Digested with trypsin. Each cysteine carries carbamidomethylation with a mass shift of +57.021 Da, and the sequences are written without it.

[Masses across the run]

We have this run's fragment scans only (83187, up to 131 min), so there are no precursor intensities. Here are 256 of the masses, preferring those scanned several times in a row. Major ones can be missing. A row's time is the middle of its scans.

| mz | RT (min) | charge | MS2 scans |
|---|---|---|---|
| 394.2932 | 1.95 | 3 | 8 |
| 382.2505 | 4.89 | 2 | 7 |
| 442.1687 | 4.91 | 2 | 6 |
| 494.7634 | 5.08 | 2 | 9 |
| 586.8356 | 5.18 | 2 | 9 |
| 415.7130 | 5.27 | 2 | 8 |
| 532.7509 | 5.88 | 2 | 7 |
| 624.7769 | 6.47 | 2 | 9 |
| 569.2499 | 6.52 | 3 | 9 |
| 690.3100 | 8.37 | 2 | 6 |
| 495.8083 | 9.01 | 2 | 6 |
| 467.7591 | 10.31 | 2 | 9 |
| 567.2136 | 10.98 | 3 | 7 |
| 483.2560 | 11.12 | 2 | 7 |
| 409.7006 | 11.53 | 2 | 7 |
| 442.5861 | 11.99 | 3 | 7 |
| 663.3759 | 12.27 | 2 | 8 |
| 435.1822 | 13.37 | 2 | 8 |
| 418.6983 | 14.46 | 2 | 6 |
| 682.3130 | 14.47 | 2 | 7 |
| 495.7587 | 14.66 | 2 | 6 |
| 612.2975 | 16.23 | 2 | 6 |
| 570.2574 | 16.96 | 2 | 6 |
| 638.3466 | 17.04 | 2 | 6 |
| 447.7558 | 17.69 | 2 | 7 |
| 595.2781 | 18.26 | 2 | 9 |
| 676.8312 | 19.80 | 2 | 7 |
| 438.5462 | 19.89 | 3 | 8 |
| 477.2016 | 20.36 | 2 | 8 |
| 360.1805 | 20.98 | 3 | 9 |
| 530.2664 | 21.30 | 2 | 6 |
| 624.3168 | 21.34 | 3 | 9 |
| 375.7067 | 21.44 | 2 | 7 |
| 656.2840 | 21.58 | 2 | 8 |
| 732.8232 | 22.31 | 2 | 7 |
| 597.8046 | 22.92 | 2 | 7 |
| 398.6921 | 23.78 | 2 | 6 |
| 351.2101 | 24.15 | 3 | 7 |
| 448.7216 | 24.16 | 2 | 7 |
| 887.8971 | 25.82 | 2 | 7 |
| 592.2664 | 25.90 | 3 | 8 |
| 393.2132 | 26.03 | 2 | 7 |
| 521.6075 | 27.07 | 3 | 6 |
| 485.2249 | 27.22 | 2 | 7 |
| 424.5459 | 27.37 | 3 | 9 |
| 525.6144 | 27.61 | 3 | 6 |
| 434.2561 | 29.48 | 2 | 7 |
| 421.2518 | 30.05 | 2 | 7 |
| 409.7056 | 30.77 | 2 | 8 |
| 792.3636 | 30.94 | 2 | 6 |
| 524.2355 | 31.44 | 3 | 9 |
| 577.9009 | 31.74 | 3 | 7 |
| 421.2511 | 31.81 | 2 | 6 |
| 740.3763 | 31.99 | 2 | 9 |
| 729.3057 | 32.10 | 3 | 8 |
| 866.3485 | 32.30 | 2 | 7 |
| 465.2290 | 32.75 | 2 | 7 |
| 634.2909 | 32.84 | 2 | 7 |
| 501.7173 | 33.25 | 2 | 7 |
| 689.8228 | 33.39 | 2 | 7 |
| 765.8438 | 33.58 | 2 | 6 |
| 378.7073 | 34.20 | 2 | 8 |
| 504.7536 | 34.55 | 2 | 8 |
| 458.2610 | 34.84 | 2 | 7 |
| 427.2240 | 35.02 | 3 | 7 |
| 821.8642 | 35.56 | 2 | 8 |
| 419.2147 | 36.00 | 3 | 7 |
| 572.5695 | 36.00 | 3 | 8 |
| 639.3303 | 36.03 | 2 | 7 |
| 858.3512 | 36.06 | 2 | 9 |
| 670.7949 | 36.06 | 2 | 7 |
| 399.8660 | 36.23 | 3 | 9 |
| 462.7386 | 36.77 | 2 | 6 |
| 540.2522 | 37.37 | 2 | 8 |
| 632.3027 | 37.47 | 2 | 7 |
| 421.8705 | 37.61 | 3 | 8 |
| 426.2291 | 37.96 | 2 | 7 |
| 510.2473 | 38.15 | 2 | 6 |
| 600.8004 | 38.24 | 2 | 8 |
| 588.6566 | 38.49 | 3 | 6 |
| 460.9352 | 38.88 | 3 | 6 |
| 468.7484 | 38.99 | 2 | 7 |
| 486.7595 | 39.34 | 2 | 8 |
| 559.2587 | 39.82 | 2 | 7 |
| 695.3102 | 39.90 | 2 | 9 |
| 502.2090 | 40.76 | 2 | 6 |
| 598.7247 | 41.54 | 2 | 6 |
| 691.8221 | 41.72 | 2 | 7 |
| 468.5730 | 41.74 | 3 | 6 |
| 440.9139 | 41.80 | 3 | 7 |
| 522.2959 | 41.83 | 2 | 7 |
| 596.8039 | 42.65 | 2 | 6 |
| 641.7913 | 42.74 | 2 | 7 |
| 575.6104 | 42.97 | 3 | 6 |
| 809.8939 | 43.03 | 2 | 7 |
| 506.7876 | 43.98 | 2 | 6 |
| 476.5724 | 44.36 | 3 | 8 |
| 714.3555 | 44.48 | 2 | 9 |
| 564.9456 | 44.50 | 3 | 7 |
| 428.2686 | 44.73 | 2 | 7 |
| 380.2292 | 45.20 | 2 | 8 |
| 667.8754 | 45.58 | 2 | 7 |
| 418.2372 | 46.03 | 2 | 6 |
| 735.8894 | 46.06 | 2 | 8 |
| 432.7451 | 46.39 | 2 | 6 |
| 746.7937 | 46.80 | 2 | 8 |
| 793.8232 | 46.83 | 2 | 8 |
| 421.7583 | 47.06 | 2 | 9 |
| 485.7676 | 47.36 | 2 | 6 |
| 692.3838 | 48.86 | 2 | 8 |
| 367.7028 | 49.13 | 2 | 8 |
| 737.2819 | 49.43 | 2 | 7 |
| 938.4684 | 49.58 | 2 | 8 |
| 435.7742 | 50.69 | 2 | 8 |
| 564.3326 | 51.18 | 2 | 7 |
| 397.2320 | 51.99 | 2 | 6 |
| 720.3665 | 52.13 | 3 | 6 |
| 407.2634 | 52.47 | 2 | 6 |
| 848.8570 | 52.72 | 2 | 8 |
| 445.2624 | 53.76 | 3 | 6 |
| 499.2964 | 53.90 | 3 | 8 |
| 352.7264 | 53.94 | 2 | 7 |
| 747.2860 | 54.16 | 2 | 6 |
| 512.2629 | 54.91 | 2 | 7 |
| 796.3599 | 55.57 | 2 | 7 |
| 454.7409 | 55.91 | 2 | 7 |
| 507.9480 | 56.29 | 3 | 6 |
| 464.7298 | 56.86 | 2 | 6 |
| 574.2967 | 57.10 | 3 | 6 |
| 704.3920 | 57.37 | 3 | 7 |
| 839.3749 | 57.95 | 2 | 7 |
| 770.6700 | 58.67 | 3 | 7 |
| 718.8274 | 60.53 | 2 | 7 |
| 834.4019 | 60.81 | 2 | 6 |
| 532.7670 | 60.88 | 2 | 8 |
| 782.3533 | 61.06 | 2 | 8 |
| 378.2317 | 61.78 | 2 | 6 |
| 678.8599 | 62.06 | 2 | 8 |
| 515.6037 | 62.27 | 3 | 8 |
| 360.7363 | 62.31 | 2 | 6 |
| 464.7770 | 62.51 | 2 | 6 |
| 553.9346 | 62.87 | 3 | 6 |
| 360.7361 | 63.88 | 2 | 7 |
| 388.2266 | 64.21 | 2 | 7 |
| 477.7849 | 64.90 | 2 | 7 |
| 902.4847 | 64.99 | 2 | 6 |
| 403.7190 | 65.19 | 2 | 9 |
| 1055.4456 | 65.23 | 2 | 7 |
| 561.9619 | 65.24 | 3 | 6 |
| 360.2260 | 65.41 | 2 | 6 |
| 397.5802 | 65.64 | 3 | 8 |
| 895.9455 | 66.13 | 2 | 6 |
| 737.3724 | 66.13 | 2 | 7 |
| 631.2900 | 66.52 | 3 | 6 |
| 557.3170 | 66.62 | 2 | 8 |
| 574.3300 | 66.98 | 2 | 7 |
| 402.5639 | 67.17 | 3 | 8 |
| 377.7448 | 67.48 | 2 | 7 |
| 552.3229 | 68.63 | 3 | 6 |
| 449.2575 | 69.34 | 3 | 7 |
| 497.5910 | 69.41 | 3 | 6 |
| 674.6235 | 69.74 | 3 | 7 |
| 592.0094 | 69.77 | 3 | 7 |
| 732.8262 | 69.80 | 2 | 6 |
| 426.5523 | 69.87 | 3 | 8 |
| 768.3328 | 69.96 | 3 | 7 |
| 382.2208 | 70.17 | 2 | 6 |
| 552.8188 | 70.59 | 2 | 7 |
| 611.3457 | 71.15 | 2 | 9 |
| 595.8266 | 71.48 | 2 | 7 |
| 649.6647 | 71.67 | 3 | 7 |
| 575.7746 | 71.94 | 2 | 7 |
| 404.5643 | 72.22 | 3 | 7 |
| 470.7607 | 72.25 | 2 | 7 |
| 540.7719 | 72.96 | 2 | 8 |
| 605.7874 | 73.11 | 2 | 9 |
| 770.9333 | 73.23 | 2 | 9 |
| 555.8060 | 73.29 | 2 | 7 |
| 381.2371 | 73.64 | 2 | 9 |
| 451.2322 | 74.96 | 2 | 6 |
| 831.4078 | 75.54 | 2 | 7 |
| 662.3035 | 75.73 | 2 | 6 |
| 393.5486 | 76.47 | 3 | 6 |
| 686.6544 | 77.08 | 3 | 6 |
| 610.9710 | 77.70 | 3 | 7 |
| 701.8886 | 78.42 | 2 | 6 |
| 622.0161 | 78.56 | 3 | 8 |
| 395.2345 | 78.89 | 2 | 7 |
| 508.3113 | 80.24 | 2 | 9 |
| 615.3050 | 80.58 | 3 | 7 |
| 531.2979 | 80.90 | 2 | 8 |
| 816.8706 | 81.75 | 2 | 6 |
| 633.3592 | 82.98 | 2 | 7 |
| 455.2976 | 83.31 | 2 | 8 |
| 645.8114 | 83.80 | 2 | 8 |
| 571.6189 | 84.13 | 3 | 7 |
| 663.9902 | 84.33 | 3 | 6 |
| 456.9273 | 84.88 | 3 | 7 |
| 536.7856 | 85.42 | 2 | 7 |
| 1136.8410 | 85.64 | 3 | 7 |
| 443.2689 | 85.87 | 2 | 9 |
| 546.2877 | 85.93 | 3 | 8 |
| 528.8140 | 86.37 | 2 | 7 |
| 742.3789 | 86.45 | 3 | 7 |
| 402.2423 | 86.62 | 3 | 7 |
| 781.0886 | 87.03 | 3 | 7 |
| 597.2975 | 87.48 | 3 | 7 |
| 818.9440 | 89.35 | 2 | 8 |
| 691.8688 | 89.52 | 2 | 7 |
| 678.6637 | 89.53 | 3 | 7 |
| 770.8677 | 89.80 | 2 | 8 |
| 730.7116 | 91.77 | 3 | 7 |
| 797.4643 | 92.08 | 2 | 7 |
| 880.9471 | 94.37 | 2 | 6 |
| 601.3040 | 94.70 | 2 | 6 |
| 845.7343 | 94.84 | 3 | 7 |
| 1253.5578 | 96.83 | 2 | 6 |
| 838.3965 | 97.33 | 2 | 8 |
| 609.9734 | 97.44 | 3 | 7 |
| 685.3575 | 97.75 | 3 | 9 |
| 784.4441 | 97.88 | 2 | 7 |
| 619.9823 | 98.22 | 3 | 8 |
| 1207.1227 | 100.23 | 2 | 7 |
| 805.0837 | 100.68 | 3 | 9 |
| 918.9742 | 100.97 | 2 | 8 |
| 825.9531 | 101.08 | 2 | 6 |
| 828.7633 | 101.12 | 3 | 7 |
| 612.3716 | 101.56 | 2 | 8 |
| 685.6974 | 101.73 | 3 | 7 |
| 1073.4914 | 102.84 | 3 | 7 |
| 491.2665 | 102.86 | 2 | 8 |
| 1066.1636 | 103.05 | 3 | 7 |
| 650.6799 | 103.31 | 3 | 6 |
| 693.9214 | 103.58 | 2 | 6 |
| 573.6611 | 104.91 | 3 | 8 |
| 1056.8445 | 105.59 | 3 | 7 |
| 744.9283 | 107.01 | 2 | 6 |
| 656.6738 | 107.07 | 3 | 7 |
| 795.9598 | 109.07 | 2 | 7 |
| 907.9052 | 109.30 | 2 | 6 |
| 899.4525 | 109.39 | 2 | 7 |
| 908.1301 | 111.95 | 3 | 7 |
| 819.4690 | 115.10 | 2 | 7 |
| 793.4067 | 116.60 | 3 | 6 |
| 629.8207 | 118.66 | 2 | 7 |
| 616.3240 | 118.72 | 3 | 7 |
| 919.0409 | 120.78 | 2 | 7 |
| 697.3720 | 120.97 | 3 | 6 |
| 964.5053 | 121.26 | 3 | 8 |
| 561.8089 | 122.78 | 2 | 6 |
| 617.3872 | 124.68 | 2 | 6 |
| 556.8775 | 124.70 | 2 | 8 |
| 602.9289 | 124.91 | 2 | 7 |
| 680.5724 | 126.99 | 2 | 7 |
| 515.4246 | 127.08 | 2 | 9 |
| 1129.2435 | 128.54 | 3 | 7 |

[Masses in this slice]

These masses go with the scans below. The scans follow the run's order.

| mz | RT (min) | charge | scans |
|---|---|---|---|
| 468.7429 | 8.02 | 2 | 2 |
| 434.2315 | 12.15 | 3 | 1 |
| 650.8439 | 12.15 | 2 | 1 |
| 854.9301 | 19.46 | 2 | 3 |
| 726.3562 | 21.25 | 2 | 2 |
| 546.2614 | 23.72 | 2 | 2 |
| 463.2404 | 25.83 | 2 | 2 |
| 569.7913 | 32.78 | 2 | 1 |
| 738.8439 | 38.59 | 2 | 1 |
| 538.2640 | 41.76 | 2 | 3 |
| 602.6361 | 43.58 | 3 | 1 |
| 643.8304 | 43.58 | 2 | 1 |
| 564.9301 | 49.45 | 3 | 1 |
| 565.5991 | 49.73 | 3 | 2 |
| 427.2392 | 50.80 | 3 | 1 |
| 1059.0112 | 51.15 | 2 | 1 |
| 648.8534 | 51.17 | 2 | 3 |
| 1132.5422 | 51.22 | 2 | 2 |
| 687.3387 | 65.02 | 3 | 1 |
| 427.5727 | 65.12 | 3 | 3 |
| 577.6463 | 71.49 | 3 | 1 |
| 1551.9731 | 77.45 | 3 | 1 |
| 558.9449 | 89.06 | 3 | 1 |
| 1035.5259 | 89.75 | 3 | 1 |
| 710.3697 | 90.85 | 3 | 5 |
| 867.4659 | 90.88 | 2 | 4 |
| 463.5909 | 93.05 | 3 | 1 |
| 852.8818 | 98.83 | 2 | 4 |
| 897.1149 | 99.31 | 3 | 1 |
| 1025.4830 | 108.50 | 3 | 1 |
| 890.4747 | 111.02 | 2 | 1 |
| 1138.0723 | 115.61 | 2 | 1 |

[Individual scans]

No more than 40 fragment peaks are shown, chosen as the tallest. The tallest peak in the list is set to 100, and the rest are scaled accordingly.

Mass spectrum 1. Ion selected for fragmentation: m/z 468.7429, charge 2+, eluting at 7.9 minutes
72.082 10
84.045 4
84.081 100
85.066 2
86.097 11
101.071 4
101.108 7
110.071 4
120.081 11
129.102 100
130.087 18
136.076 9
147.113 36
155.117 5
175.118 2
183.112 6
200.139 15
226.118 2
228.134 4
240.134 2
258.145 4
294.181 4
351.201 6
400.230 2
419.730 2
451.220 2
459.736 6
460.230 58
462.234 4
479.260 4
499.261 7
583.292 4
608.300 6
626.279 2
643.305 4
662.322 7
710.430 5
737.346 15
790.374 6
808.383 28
Interpreted peaks: [(84.05, "immonium E-H2O"), (84.08, "immonium K-NH3"), (101.07, "immonium Q"), (101.11, "a1"), (120.08, "immonium F"), (129.10, "y1-H2O"), (130.09, "y1-NH3"), (147.11, "y1"), (183.11, "b2-NH3"), (200.14, "b2"), (240.13, "y4^2"), (294.18, "y2"), (351.20, "y3"), (459.74, "precursor-H2O^2"), (460.23, "precursor-NH3^2"), (462.23, "y4-NH3"), (479.26, "y4"), (608.30, "y5"), (626.28, "b6-NH3"), (643.31, "b6"), (737.35, "y6"), (790.37, "b7"), (808.38, "y7")]
Proposed peptide: KAEEQGFK [confident, 99%]

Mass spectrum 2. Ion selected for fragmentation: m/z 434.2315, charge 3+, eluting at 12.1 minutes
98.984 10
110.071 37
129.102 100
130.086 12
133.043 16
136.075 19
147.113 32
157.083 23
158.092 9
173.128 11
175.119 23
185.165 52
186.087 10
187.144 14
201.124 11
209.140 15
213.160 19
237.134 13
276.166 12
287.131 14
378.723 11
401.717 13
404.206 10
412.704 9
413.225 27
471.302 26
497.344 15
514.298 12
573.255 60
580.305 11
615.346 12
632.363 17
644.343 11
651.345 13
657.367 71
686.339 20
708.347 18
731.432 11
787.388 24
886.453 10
Interpreted peaks: [(110.07, "immonium H"), (133.04, "immonium C(cam)"), (158.09, "y1-NH3"), (175.12, "y1"), (276.17, "y2"), (287.13, "y4^2"), (413.23, "y3"), (514.30, "b5"), (573.26, "y4"), (615.35, "b6"), (686.34, "y5"), (787.39, "y6"), (886.45, "y7")]
Proposed peptide: KNATVTICHTR [confident, 99%]

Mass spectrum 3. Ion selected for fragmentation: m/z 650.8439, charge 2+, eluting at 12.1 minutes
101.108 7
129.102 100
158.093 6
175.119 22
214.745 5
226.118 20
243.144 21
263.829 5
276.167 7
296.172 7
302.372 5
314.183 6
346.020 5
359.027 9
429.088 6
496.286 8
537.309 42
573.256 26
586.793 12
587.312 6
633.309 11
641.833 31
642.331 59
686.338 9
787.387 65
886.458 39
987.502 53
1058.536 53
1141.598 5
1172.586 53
Same neutral mass as scan 2, at another charge and at about the same time. Shared peaks include that scan's y1, y2, y4, y5, y6 and y7.
Interpreted peaks: [(101.11, "a1"), (158.09, "y1-NH3"), (175.12, "y1"), (226.12, "b2-NH3"), (243.14, "b2"), (276.17, "y2"), (296.17, "b3-H2O"), (314.18, "b3"), (496.29, "b5-H2O"), (573.26, "y4"), (586.79, "y10^2"), (641.83, "precursor-H2O^2"), (642.33, "precursor-NH3^2"), (686.34, "y5"), (787.39, "y6"), (886.46, "y7"), (987.50, "y8"), (1058.54, "y9"), (1172.59, "y10")]
Proposed peptide: KNATVTICHTR [confident, 99%]

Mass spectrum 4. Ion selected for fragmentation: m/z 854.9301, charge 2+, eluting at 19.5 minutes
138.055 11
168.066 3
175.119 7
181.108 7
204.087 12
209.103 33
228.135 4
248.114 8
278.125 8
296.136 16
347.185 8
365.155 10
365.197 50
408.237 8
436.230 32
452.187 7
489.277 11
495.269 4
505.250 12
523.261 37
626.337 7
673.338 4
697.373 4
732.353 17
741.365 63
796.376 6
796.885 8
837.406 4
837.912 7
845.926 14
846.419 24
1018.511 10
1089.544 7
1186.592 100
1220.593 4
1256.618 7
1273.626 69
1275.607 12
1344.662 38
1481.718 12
Interpreted peaks: [(175.12, "y1"), (181.11, "HA-CO internal"), (209.10, "HA internal"), (228.14, "b2"), (278.13, "HAS-H2O internal"), (296.14, "HAS internal"), (347.19, "b3-H2O"), (365.20, "b3"), (408.24, "a4"), (436.23, "b4"), (489.28, "y4"), (495.27, "a5"), (505.25, "b5-H2O"), (523.26, "b5"), (626.34, "y5"), (673.34, "b7-H2O"), (697.37, "y6"), (732.35, "y14-H2O^2"), (741.37, "y14^2"), (796.89, "y15-NH3^2"), (845.93, "precursor-H2O^2"), (846.42, "precursor-NH3^2"), (1018.51, "y9"), (1089.54, "y10"), (1186.59, "y11"), (1273.63, "y12"), (1344.66, "y13"), (1481.72, "y14")]
Proposed peptide: VQHASPAGTYAHTVNR [confident, 99%]

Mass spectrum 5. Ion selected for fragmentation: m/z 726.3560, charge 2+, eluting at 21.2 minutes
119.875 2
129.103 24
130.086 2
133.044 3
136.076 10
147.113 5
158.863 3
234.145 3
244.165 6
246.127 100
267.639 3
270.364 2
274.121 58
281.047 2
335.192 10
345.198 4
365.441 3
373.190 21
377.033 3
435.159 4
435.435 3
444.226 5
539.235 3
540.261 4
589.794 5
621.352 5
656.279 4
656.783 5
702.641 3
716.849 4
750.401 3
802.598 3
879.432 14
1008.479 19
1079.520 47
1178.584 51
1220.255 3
Interpreted peaks: [(129.10, "y1-H2O"), (130.09, "y1-NH3"), (133.04, "a1"), (147.11, "y1"), (234.15, "y2"), (246.13, "a2"), (274.12, "b2"), (335.19, "y3"), (345.20, "a3"), (373.19, "b3"), (444.23, "b4"), (540.26, "y10^2"), (589.79, "y11^2"), (621.35, "y6"), (750.40, "y7"), (879.43, "y8"), (1008.48, "y9"), (1079.52, "y10"), (1178.58, "y11")]
Proposed peptide: CIVAEEETGKTSK [confident, 99%]

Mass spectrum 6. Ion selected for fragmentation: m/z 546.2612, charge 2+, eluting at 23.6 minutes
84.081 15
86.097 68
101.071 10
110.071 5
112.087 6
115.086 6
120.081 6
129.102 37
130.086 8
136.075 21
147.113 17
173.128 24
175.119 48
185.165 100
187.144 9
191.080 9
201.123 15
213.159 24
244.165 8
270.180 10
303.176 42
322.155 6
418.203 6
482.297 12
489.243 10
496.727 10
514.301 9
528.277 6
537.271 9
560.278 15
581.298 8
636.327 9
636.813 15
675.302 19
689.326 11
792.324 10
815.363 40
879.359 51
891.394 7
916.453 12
Interpreted peaks: [(86.10, "immonium L/I"), (101.07, "immonium Q"), (112.09, "immonium R-NH3"), (175.12, "y1"), (185.17, "a2"), (213.16, "b2"), (270.18, "b3"), (303.18, "y2"), (418.20, "y3"), (489.24, "y4"), (496.73, "y9^2"), (560.28, "y5"), (675.30, "y6"), (815.36, "y8-CH4SO"), (879.36, "y8")]
Proposed peptide: VIGM[+15.9949]DAADQR [confident, 99%]

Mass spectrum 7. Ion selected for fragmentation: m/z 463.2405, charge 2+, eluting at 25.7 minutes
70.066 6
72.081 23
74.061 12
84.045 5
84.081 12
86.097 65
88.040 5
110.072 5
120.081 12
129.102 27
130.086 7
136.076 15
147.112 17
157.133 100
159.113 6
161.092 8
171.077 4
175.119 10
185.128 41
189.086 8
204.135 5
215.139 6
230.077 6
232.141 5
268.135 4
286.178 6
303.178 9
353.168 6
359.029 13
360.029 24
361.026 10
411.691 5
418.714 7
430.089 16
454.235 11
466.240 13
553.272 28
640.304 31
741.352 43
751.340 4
Interpreted peaks: [(74.06, "immonium T"), (86.10, "immonium L/I"), (136.08, "immonium Y"), (157.13, "a2"), (161.09, "TS-CO internal"), (171.08, "TS-H2O internal"), (175.12, "y1"), (185.13, "b2"), (189.09, "TS internal"), (215.14, "LT internal"), (232.14, "y2"), (268.14, "y5-H2O^2"), (286.18, "b3"), (303.18, "y3"), (418.71, "y8-H2O^2"), (454.24, "precursor-H2O^2"), (466.24, "y4"), (553.27, "y5"), (640.30, "y6"), (741.35, "y7")]
Proposed peptide: ALTSSYAGR [confident, 99%]

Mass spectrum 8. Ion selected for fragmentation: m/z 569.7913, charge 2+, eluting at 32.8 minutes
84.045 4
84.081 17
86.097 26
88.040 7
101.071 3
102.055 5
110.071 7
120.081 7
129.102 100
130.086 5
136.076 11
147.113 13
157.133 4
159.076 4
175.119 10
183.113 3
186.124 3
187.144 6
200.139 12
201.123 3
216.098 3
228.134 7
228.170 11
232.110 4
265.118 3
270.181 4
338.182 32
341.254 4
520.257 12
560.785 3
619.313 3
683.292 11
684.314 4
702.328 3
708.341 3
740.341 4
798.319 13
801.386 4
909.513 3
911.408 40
Interpreted peaks: [(84.05, "immonium E-H2O"), (84.08, "immonium K-NH3"), (86.10, "immonium L/I"), (88.04, "immonium D"), (102.06, "immonium E"), (136.08, "immonium Y"), (175.12, "y1"), (228.17, "b2"), (338.18, "y2"), (341.25, "b3"), (520.26, "y8^2"), (560.79, "precursor-H2O^2"), (683.29, "y5"), (798.32, "y6"), (801.39, "b7"), (911.41, "y7")]
Proposed peptide: VKLDTEDYR [likely, 75%]; alternatively VKIDTEDYR [unlikely, 20%]
The I/L forms fit the peaks equally well.

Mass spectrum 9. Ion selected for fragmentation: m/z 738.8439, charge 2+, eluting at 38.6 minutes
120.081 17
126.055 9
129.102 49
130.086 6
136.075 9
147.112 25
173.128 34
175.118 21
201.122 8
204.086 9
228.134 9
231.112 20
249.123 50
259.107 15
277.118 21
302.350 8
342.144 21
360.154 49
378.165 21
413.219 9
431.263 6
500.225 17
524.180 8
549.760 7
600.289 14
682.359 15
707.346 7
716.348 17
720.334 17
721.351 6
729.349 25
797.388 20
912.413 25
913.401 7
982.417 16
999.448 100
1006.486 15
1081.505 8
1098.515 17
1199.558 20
Interpreted peaks: [(120.08, "immonium F"), (129.10, "y1-H2O"), (130.09, "y1-NH3"), (147.11, "y1"), (173.13, "TV-CO internal"), (201.12, "TV internal"), (249.12, "a2"), (259.11, "b2-H2O"), (277.12, "b2"), (360.15, "b3-H2O"), (378.17, "b3"), (431.26, "y4"), (500.23, "y9^2"), (549.76, "y10^2"), (600.29, "y11^2"), (682.36, "y6"), (797.39, "y7"), (912.41, "y8"), (982.42, "y9-NH3"), (999.45, "y9"), (1098.52, "y10"), (1199.56, "y11")]
Proposed peptide: EFTVSDDNHNGLK at M+1 [confident, 99%]

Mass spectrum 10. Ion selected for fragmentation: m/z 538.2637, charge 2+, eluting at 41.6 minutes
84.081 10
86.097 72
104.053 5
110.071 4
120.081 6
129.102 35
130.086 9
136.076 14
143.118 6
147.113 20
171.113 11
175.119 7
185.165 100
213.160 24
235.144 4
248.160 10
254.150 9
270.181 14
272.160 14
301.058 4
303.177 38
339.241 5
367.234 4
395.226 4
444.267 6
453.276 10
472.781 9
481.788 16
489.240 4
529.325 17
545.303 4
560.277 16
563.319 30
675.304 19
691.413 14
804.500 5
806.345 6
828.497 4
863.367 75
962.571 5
Against scan 6, the neutral mass is about 16.00 Da lighter. Recurring here: that scan's b2, b3, y1, y2, y4, y5 and y6. Moved by the same mass: scan 6's y8 to 863.37.
Interpreted peaks: [(86.10, "immonium L/I"), (104.05, "immonium M"), (143.12, "IG-CO internal"), (171.11, "IG internal"), (175.12, "y1"), (185.17, "a2"), (213.16, "b2"), (270.18, "b3"), (303.18, "y2"), (489.24, "y4"), (560.28, "y5"), (675.30, "y6"), (806.35, "y7"), (863.37, "y8")]
Proposed peptide: VIGMDAADQR [confident, 99%]

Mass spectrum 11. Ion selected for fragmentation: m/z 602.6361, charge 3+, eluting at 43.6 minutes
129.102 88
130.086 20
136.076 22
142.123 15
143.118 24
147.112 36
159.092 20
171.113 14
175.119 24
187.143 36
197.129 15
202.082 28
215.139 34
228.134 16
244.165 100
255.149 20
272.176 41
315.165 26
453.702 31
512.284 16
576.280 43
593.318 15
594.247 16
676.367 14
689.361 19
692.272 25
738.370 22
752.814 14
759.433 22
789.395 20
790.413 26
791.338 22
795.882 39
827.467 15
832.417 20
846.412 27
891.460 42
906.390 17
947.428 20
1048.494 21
Interpreted peaks: [(129.10, "y1-H2O"), (130.09, "y1-NH3"), (147.11, "y1"), (187.14, "a2"), (197.13, "b2-H2O"), (215.14, "b2"), (228.13, "GGI internal"), (315.17, "GGIS internal"), (738.37, "y15^2"), (795.88, "y16^2"), (832.42, "y8"), (846.41, "y17^2"), (1048.49, "y10")]
Proposed peptide: LTDGGISITDKDGNPSSK at M+1 [probable, 90%]

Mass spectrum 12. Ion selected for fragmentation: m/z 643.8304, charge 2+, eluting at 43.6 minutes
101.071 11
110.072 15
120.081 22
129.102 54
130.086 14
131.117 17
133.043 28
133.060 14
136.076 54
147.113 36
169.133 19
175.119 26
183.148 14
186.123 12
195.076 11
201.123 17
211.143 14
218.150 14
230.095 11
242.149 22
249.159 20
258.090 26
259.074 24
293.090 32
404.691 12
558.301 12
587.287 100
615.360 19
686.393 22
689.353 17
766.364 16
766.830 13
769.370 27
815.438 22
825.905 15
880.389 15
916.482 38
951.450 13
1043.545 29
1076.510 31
Interpreted peaks: [(101.07, "immonium Q"), (133.04, "immonium C(cam)"), (175.12, "y1"), (183.15, "a2"), (211.14, "b2"), (242.15, "AGI internal"), (587.29, "y11^2"), (615.36, "y6"), (686.39, "y7"), (815.44, "y8"), (916.48, "y9"), (1076.51, "y10")]
Proposed peptide: IPCTEAGIQAAR [confident, 99%]

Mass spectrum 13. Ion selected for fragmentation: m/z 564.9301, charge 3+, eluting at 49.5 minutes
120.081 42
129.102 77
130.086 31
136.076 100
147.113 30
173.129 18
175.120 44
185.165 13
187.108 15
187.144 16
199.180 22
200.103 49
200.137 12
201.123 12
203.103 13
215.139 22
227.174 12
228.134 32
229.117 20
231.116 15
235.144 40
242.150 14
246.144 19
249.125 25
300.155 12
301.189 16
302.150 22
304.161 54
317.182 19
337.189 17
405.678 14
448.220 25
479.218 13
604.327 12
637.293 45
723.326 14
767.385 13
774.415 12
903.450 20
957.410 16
Interpreted peaks: [(120.08, "immonium F"), (136.08, "immonium Y"), (175.12, "y1"), (229.12, "b4^2"), (235.14, "a2"), (302.15, "b3-H2O"), (304.16, "y2"), (405.68, "b7^2"), (479.22, "b8^2"), (637.29, "y5"), (957.41, "b8")]
Proposed peptide: YVGHHTDFVAFDER [probable, 90%]

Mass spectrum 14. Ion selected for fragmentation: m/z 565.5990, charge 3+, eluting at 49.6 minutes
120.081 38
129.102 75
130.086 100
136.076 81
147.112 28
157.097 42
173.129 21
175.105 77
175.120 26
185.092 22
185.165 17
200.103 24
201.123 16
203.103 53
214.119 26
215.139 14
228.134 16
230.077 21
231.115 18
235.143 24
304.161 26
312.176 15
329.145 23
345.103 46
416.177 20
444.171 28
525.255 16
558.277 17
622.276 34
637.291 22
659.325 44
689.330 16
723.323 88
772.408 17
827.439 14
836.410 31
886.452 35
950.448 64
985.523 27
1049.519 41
Interpreted peaks: [(120.08, "immonium F"), (136.08, "immonium Y"), (175.12, "y1"), (235.14, "a2"), (304.16, "y2"), (637.29, "y5")]
Proposed peptide: YVGHHTDFVAFDER at M+2 [possible, 55%]

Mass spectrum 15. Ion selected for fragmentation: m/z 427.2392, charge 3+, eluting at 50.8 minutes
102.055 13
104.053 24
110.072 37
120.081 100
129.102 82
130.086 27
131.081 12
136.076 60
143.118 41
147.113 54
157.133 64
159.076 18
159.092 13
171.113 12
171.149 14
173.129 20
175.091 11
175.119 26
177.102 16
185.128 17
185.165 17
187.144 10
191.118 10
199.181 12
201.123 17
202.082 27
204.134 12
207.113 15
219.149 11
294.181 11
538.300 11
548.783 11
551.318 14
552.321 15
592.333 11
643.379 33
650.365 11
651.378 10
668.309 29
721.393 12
Interpreted peaks: [(110.07, "immonium H"), (129.10, "y1-H2O"), (130.09, "y1-NH3"), (131.08, "a2"), (147.11, "y1"), (159.08, "b2"), (201.12, "y4-NH3^2"), (204.13, "y2"), (552.32, "y11-H2O^2"), (643.38, "y7")]
Proposed peptide: TGIDIHPGATIGK [probable, 90%]

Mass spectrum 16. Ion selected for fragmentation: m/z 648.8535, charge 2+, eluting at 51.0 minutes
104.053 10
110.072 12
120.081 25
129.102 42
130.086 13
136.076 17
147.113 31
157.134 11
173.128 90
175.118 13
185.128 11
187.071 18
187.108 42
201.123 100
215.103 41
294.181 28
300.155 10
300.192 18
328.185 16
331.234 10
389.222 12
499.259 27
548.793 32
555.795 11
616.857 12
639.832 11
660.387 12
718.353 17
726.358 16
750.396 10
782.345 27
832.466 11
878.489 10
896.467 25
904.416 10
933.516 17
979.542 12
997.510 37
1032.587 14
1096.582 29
Interpreted peaks: [(104.05, "immonium M"), (120.08, "immonium F"), (129.10, "y1-H2O"), (130.09, "y1-NH3"), (147.11, "y1"), (173.13, "a2"), (201.12, "b2"), (300.16, "GIE internal"), (300.19, "b3"), (499.26, "y8^2"), (548.79, "y9^2"), (616.86, "precursor-CH4SO^2"), (726.36, "y5"), (832.47, "y7-CH4SO"), (896.47, "y7"), (933.52, "y8-CH4SO"), (997.51, "y8"), (1032.59, "y9-CH4SO"), (1096.58, "y9")]
Proposed peptide: TVVTGIEM[+15.9949]FRK [confident, 99%]

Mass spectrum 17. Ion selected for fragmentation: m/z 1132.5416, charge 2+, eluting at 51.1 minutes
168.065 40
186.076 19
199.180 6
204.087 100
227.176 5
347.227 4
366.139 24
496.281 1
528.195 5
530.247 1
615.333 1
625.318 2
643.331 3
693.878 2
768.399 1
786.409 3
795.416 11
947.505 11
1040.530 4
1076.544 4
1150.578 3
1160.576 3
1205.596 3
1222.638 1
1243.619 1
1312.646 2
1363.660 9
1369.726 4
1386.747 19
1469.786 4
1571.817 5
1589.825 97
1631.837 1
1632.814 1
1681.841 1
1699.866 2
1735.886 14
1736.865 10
Interpreted peaks: [(168.07, "HexNAc-2H2O"), (186.08, "HexNAc-H2O"), (199.18, "a2"), (204.09, "HexNAc"), (227.18, "b2"), (347.23, "y3"), (366.14, "HexHexNAc"), (496.28, "b5-H2O"), (528.20, "Hex2HexNAc"), (615.33, "a6"), (625.32, "b6-H2O"), (643.33, "b6"), (693.88, "Y0^2"), (795.42, "Y1^2"), (1040.53, "b10"), (1160.58, "y11"), (1222.64, "b12-H2O"), (1386.75, "Y0"), (1589.83, "Y1"), (1735.89, "Y1+Fuc")]
Proposed peptide: ILGTEEPSN[+876.3223]VTVK at M+1 [probable, 90%]

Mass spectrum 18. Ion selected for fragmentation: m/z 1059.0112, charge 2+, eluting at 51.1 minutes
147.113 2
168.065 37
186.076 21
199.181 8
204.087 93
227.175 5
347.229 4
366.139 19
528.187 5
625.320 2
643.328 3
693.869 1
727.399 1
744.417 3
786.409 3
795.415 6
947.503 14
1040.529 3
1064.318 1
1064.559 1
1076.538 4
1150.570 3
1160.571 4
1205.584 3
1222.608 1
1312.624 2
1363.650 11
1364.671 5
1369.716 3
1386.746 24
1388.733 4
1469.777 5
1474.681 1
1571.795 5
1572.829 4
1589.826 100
Interpreted peaks: [(147.11, "y1"), (168.07, "HexNAc-2H2O"), (186.08, "HexNAc-H2O"), (199.18, "a2"), (204.09, "HexNAc"), (227.18, "b2"), (347.23, "y3"), (366.14, "HexHexNAc"), (528.19, "Hex2HexNAc"), (625.32, "b6-H2O"), (643.33, "b6"), (693.87, "Y0^2"), (727.40, "y7-NH3"), (744.42, "y7"), (795.42, "Y1^2"), (1040.53, "b10"), (1160.57, "y11"), (1222.61, "b12-H2O"), (1386.75, "Y0"), (1589.83, "Y1")]
Proposed peptide: ILGTEEPSN[+730.2644]VTVK [probable, 90%]

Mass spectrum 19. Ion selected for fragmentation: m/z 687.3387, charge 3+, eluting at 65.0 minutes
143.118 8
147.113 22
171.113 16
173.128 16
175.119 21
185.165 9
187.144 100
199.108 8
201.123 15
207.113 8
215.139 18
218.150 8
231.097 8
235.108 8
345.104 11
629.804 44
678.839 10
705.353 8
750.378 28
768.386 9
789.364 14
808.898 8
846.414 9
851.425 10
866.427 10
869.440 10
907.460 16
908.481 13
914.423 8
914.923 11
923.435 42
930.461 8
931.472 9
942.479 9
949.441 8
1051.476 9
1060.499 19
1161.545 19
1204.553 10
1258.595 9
Interpreted peaks: [(147.11, "y1"), (187.14, "a2"), (201.12, "y2-NH3"), (215.14, "b2"), (218.15, "y2"), (345.10, "DND internal"), (750.38, "y8"), (808.90, "y16^2"), (851.43, "y9"), (914.42, "y18-H2O^2"), (914.92, "y18-NH3^2"), (923.44, "y18^2"), (1204.55, "y12")]
Proposed peptide: TIDNDLALTDHTP[+15.9949]GFGSAAK [unlikely, 35%]

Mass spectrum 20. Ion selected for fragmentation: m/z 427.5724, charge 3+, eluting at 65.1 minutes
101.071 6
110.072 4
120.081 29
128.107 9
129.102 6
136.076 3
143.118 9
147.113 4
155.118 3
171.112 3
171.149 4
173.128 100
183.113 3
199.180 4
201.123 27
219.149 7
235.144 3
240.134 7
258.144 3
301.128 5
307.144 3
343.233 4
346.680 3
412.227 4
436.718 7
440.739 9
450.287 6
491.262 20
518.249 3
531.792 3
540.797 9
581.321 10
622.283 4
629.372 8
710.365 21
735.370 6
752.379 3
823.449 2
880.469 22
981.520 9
Compared with scan 16, the neutral mass is about 16.00 Da lighter. Shared peaks include that scan's b2 and y1. Moved by the same mass, divided by the ion's charge: scan 16's y5 to 710.37, y7 to 880.47, y8 to 981.52, y8^2 to 491.26, y9^2 to 540.80.
Interpreted peaks: [(120.08, "immonium F"), (129.10, "y1-H2O"), (143.12, "GI-CO internal"), (147.11, "y1"), (171.11, "GI internal"), (173.13, "a2"), (183.11, "b2-H2O"), (201.12, "b2"), (240.13, "VTG-H2O internal"), (258.14, "VTG internal"), (346.68, "y5-H2O^2"), (412.23, "y6^2"), (440.74, "y7^2"), (450.29, "y3"), (491.26, "y8^2"), (531.79, "y9-H2O^2"), (540.80, "y9^2"), (581.32, "y4"), (710.37, "y5"), (823.45, "y6"), (880.47, "y7"), (981.52, "y8")]
Proposed peptide: TVVTGIEMFRK [confident, 99%]

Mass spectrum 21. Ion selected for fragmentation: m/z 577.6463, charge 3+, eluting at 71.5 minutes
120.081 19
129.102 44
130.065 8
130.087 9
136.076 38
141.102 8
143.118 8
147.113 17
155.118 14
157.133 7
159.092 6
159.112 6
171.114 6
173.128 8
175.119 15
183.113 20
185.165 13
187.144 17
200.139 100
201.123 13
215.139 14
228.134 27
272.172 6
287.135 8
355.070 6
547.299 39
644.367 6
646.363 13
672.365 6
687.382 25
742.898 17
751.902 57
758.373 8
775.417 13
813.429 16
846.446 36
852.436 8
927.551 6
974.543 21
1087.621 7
Interpreted peaks: [(120.08, "immonium F"), (175.12, "y1"), (200.14, "a2"), (228.13, "b2"), (287.14, "SAQ internal"), (547.30, "y4"), (646.36, "y5"), (687.38, "y12^2"), (742.90, "y13-H2O^2"), (751.90, "y13^2"), (775.42, "y6"), (846.45, "y7"), (974.54, "y8"), (1087.62, "y9")]
Proposed peptide: NIESAQLKAEVPQFR at M+1 [confident, 99%]

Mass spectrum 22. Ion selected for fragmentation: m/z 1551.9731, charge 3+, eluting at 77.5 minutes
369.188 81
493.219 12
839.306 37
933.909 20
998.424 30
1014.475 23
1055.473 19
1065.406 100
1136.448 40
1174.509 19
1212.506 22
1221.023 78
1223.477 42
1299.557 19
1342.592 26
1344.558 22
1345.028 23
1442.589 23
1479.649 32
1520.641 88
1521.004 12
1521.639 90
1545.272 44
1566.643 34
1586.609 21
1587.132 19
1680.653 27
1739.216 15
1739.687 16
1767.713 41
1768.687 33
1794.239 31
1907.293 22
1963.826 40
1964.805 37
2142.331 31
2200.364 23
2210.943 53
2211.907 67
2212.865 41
Interpreted peaks: [(369.19, "b3"), (493.22, "y4"), (839.31, "y7"), (933.91, "b15^2"), (998.42, "b16^2"), (1014.48, "b8"), (1065.41, "y9"), (1136.45, "y10"), (1174.51, "b9"), (1212.51, "b20-NH3^2"), (1221.02, "b20^2"), (1223.48, "y11"), (1342.59, "b11"), (1344.56, "b22^2"), (1442.59, "b24^2"), (1479.65, "b12"), (1520.64, "y14"), (1521.64, "y14 M+1"), (1545.27, "precursor-NH3^3"), (1586.61, "y28^2"), (1680.65, "y15"), (1739.22, "y31^2"), (1767.71, "y16"), (1963.83, "y18")]
Proposed peptide: RPDFCPLQCPAHSHYELCGDSCPVSCPSLSAPEGCESACR at M+3 [probable, 90%]

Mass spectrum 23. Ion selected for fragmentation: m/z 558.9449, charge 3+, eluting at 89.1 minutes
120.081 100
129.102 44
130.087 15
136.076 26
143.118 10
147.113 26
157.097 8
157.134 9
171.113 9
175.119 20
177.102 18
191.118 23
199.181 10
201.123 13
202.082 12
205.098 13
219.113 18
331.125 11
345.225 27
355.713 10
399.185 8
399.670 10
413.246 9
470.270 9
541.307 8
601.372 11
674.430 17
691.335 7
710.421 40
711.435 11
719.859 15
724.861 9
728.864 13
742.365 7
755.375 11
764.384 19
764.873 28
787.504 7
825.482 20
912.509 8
Interpreted peaks: nothing assigned
Proposed peptide: none found

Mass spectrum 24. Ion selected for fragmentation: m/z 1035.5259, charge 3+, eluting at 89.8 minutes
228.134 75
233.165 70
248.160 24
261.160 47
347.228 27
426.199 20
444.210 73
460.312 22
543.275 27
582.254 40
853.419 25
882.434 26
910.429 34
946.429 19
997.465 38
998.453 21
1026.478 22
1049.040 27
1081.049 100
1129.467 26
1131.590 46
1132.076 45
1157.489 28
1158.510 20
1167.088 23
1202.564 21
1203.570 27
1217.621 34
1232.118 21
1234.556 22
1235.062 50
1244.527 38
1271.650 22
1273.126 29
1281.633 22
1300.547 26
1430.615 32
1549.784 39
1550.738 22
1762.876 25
Interpreted peaks: [(228.13, "b2"), (248.16, "y2"), (347.23, "y3"), (426.20, "b4-H2O"), (444.21, "b4"), (460.31, "y4"), (543.28, "b5"), (1081.05, "y19^2"), (1131.59, "y20^2"), (1167.09, "y21^2"), (1217.62, "y22^2"), (1273.13, "y23-NH3^2"), (1281.63, "y23^2"), (1549.78, "y13"), (1762.88, "y15")]
Proposed peptide: NITDVQTATPSTINVYDVM[+15.9949]NHNTVIVTK [probable, 90%]

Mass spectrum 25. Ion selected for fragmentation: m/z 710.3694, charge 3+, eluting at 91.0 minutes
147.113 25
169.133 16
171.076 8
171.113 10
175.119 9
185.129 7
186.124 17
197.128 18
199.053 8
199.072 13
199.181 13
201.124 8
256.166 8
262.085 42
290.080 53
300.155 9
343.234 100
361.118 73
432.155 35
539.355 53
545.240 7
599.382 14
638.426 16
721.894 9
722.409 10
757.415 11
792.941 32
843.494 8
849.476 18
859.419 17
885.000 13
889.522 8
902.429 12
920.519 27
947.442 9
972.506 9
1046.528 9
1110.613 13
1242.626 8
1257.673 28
Interpreted peaks: [(147.11, "y1"), (169.13, "VP-CO internal"), (185.13, "AI internal"), (186.12, "GK internal"), (197.13, "VP internal"), (256.17, "AAI internal"), (262.09, "a2"), (290.08, "b2"), (343.23, "y3"), (361.12, "b3"), (432.16, "b4"), (539.36, "y5"), (545.24, "b5"), (638.43, "y6"), (721.89, "y13^2"), (757.42, "y14^2"), (792.94, "y15^2"), (849.48, "y16^2"), (885.00, "y17^2"), (920.52, "y18^2"), (1110.61, "y10"), (1257.67, "y11")]
Proposed peptide: CEAAIAAGKFDDEIVPVPVK [confident, 99%]

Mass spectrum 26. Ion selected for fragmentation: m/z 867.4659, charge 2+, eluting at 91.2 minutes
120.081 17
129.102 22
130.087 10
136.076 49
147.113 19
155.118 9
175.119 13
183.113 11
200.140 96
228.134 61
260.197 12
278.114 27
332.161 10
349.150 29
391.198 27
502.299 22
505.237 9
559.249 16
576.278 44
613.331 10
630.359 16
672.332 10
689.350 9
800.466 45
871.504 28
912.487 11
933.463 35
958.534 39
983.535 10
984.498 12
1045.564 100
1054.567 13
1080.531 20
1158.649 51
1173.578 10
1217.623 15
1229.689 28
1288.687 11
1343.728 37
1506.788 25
Interpreted peaks: nothing assigned
Proposed peptide: unidentified

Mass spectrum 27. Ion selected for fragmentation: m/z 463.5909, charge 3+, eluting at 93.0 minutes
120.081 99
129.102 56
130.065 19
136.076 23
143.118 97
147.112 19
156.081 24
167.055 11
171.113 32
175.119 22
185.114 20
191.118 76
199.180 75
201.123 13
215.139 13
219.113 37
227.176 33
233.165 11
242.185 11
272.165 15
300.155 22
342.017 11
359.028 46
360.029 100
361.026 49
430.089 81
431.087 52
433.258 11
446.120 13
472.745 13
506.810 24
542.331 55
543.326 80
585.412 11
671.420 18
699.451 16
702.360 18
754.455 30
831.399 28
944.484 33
Interpreted peaks: [(120.08, "immonium F"), (129.10, "y1-H2O"), (147.11, "y1"), (191.12, "a2"), (219.11, "b2"), (472.75, "y8^2"), (702.36, "y6"), (831.40, "y7"), (944.48, "y8")]
Proposed peptide: AFLILEDGHVFK [probable, 90%]

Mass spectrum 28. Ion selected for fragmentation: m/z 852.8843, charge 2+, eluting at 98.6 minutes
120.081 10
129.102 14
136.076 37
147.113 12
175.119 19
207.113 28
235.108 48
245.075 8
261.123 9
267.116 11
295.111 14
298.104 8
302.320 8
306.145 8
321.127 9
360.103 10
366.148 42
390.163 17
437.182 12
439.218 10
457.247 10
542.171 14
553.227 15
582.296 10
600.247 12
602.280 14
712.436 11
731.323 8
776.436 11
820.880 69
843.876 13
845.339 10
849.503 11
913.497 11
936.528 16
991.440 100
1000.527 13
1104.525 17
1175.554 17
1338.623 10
Interpreted peaks: [(136.08, "immonium Y"), (175.12, "y1"), (298.10, "b3"), (360.10, "DED internal"), (457.25, "y7^2"), (542.17, "b5"), (582.30, "y9^2"), (712.44, "y6-CH4SO"), (776.44, "y6"), (820.88, "precursor-CH4SO^2"), (843.88, "precursor-H2O^2"), (913.50, "y7"), (936.53, "y8-CH4SO"), (1000.53, "y8")]
Proposed peptide: [-17.0265]-QADEDYSHDLM[+15.9949]LLR [probable, 90%]

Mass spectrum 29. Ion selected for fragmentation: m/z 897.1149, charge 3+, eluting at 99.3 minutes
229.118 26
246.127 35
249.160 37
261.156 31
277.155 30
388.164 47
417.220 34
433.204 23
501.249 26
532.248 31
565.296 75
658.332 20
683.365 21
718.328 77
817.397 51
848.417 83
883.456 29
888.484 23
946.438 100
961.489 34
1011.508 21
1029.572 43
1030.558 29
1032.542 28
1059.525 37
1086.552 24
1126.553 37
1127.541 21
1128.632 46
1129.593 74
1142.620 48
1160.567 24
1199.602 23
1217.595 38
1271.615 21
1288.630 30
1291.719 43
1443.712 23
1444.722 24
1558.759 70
Interpreted peaks: [(261.16, "y2"), (433.20, "b4"), (565.30, "y10^2"), (848.42, "y7"), (883.46, "b8-NH3"), (961.49, "y8"), (1011.51, "b9-H2O"), (1032.54, "y9"), (1129.59, "y10"), (1142.62, "b10"), (1443.71, "b12"), (1444.72, "b12 M+1"), (1558.76, "b13")]
Proposed peptide: LGFDPIRTELWDDPAITENKDNK at M+2 [probable, 90%]

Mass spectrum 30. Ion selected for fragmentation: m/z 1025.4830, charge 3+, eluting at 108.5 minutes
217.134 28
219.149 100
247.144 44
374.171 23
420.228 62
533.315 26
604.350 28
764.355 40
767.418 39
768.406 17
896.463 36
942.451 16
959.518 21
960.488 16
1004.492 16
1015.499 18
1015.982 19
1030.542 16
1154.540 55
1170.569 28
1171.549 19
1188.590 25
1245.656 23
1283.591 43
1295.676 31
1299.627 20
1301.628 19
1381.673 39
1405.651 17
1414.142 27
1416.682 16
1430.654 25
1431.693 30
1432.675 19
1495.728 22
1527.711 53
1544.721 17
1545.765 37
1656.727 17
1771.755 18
Interpreted peaks: [(219.15, "a2"), (247.14, "b2"), (374.17, "EPF internal"), (420.23, "y3"), (533.32, "y4"), (604.35, "y5"), (764.36, "y12^2"), (767.42, "y6"), (896.46, "y7"), (1015.98, "b17-NH3^2"), (1154.54, "y9"), (1170.57, "b10-H2O"), (1171.55, "b10-NH3"), (1188.59, "b10"), (1283.59, "y10"), (1416.68, "b12"), (1430.65, "y11"), (1527.71, "y12"), (1545.77, "b13"), (1656.73, "y13"), (1771.76, "y14")]
Proposed peptide: FVENNDDLKILDEPFEEEEYAICLK at M+2 [confident, 98%]

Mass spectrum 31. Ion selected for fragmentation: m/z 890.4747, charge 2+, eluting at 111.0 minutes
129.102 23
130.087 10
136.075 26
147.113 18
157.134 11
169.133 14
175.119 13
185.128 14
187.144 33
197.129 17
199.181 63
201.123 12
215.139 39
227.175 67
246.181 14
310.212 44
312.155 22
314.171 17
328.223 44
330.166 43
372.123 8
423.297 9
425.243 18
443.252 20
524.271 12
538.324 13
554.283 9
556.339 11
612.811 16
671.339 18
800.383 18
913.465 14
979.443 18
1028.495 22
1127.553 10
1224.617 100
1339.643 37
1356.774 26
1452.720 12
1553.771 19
Interpreted peaks: [(129.10, "y1-H2O"), (130.09, "y1-NH3"), (136.08, "immonium Y"), (147.11, "y1"), (169.13, "PV-CO internal"), (187.14, "LT-CO internal"), (197.13, "PV internal"), (199.18, "a2"), (215.14, "LT internal"), (227.18, "b2"), (246.18, "y2"), (310.21, "b3-H2O"), (312.16, "DPV internal"), (328.22, "b3"), (330.17, "TLD internal"), (423.30, "b4-H2O"), (425.24, "LDPV internal"), (443.25, "LTLD internal"), (524.27, "y4"), (538.32, "b5-H2O"), (554.28, "PVDIE internal"), (556.34, "b5"), (612.81, "y10^2"), (671.34, "y5"), (800.38, "y6"), (913.47, "y7"), (1028.50, "y8"), (1127.55, "y9"), (1224.62, "y10"), (1339.64, "y11"), (1452.72, "y12"), (1553.77, "y13")]
Proposed peptide: ILTLDPVDIEFYDVK [confident, 99%]

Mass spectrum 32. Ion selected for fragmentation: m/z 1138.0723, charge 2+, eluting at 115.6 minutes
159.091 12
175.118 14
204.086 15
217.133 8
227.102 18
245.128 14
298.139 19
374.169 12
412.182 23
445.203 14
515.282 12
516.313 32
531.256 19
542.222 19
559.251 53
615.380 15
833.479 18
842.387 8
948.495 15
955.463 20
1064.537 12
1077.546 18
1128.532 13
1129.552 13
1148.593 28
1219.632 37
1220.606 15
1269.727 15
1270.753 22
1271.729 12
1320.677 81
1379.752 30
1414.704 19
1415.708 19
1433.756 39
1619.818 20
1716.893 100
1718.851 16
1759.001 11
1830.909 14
Interpreted peaks: [(159.09, "immonium W"), (217.13, "a2"), (227.10, "PE internal"), (245.13, "b2"), (298.14, "PEA internal"), (374.17, "b3"), (412.18, "PEAN internal"), (445.20, "b4"), (516.31, "y5"), (531.26, "a5"), (542.22, "b5-NH3"), (559.25, "b5"), (615.38, "y6"), (833.48, "y8"), (842.39, "b7"), (955.46, "b8"), (1064.54, "y20^2"), (1077.55, "y10"), (1129.55, "precursor-NH3^2"), (1148.59, "y11"), (1219.63, "y12"), (1320.68, "y13"), (1433.76, "y14"), (1619.82, "y15"), (1716.89, "y16"), (1830.91, "y17")]
Proposed peptide: FPEANPWLTAAEDFAVGNVVK [confident, 99%]

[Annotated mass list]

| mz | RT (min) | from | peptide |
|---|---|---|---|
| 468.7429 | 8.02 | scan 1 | KAEEQGFK |
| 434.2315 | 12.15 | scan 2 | KNATVTICHTR |
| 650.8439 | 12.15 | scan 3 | KNATVTICHTR |
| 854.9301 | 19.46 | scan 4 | VQHASPAGTYAHTVNR |
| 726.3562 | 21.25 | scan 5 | CIVAEEETGKTSK |
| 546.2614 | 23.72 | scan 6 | VIGM[+15.9949]DAADQR |
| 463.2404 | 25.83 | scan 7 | ALTSSYAGR |
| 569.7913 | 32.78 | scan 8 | VKLDTEDYR (I or L uncertain) |
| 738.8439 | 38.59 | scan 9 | EFTVSDDNHNGLK at M+1 |
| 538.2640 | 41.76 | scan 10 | VIGMDAADQR |
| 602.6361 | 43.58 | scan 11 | LTDGGISITDKDGNPSSK at M+1 |
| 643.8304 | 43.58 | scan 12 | IPCTEAGIQAAR |
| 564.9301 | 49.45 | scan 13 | YVGHHTDFVAFDER |
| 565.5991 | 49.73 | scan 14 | YVGHHTDFVAFDER at M+2 (uncertain) |
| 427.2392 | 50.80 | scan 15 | TGIDIHPGATIGK |
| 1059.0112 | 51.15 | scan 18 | ILGTEEPSN[+730.2644]VTVK |
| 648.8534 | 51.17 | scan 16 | TVVTGIEM[+15.9949]FRK |
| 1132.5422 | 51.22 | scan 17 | ILGTEEPSN[+876.3223]VTVK at M+1 |
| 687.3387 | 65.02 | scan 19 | TIDNDLALTDHTP[+15.9949]GFGSAAK (only a guess) |
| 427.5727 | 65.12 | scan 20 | TVVTGIEMFRK |
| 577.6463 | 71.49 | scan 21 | NIESAQLKAEVPQFR at M+1 |
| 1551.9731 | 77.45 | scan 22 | RPDFCPLQCPAHSHYELCGDSCPVSCPSLSAPEGCESACR at M+3 |
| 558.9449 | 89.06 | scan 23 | unknown |
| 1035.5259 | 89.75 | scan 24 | NITDVQTATPSTINVYDVM[+15.9949]NHNTVIVTK |
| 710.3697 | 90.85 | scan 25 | CEAAIAAGKFDDEIVPVPVK |
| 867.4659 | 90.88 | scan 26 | unknown |
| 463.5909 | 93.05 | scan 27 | AFLILEDGHVFK |
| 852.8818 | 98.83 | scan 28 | [-17.0265]-QADEDYSHDLM[+15.9949]LLR |
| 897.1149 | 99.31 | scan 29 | LGFDPIRTELWDDPAITENKDNK at M+2 |
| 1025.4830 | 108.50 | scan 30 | FVENNDDLKILDEPFEEEEYAICLK at M+2 |
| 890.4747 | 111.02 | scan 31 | ILTLDPVDIEFYDVK |
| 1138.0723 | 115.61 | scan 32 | FPEANPWLTAAEDFAVGNVVK |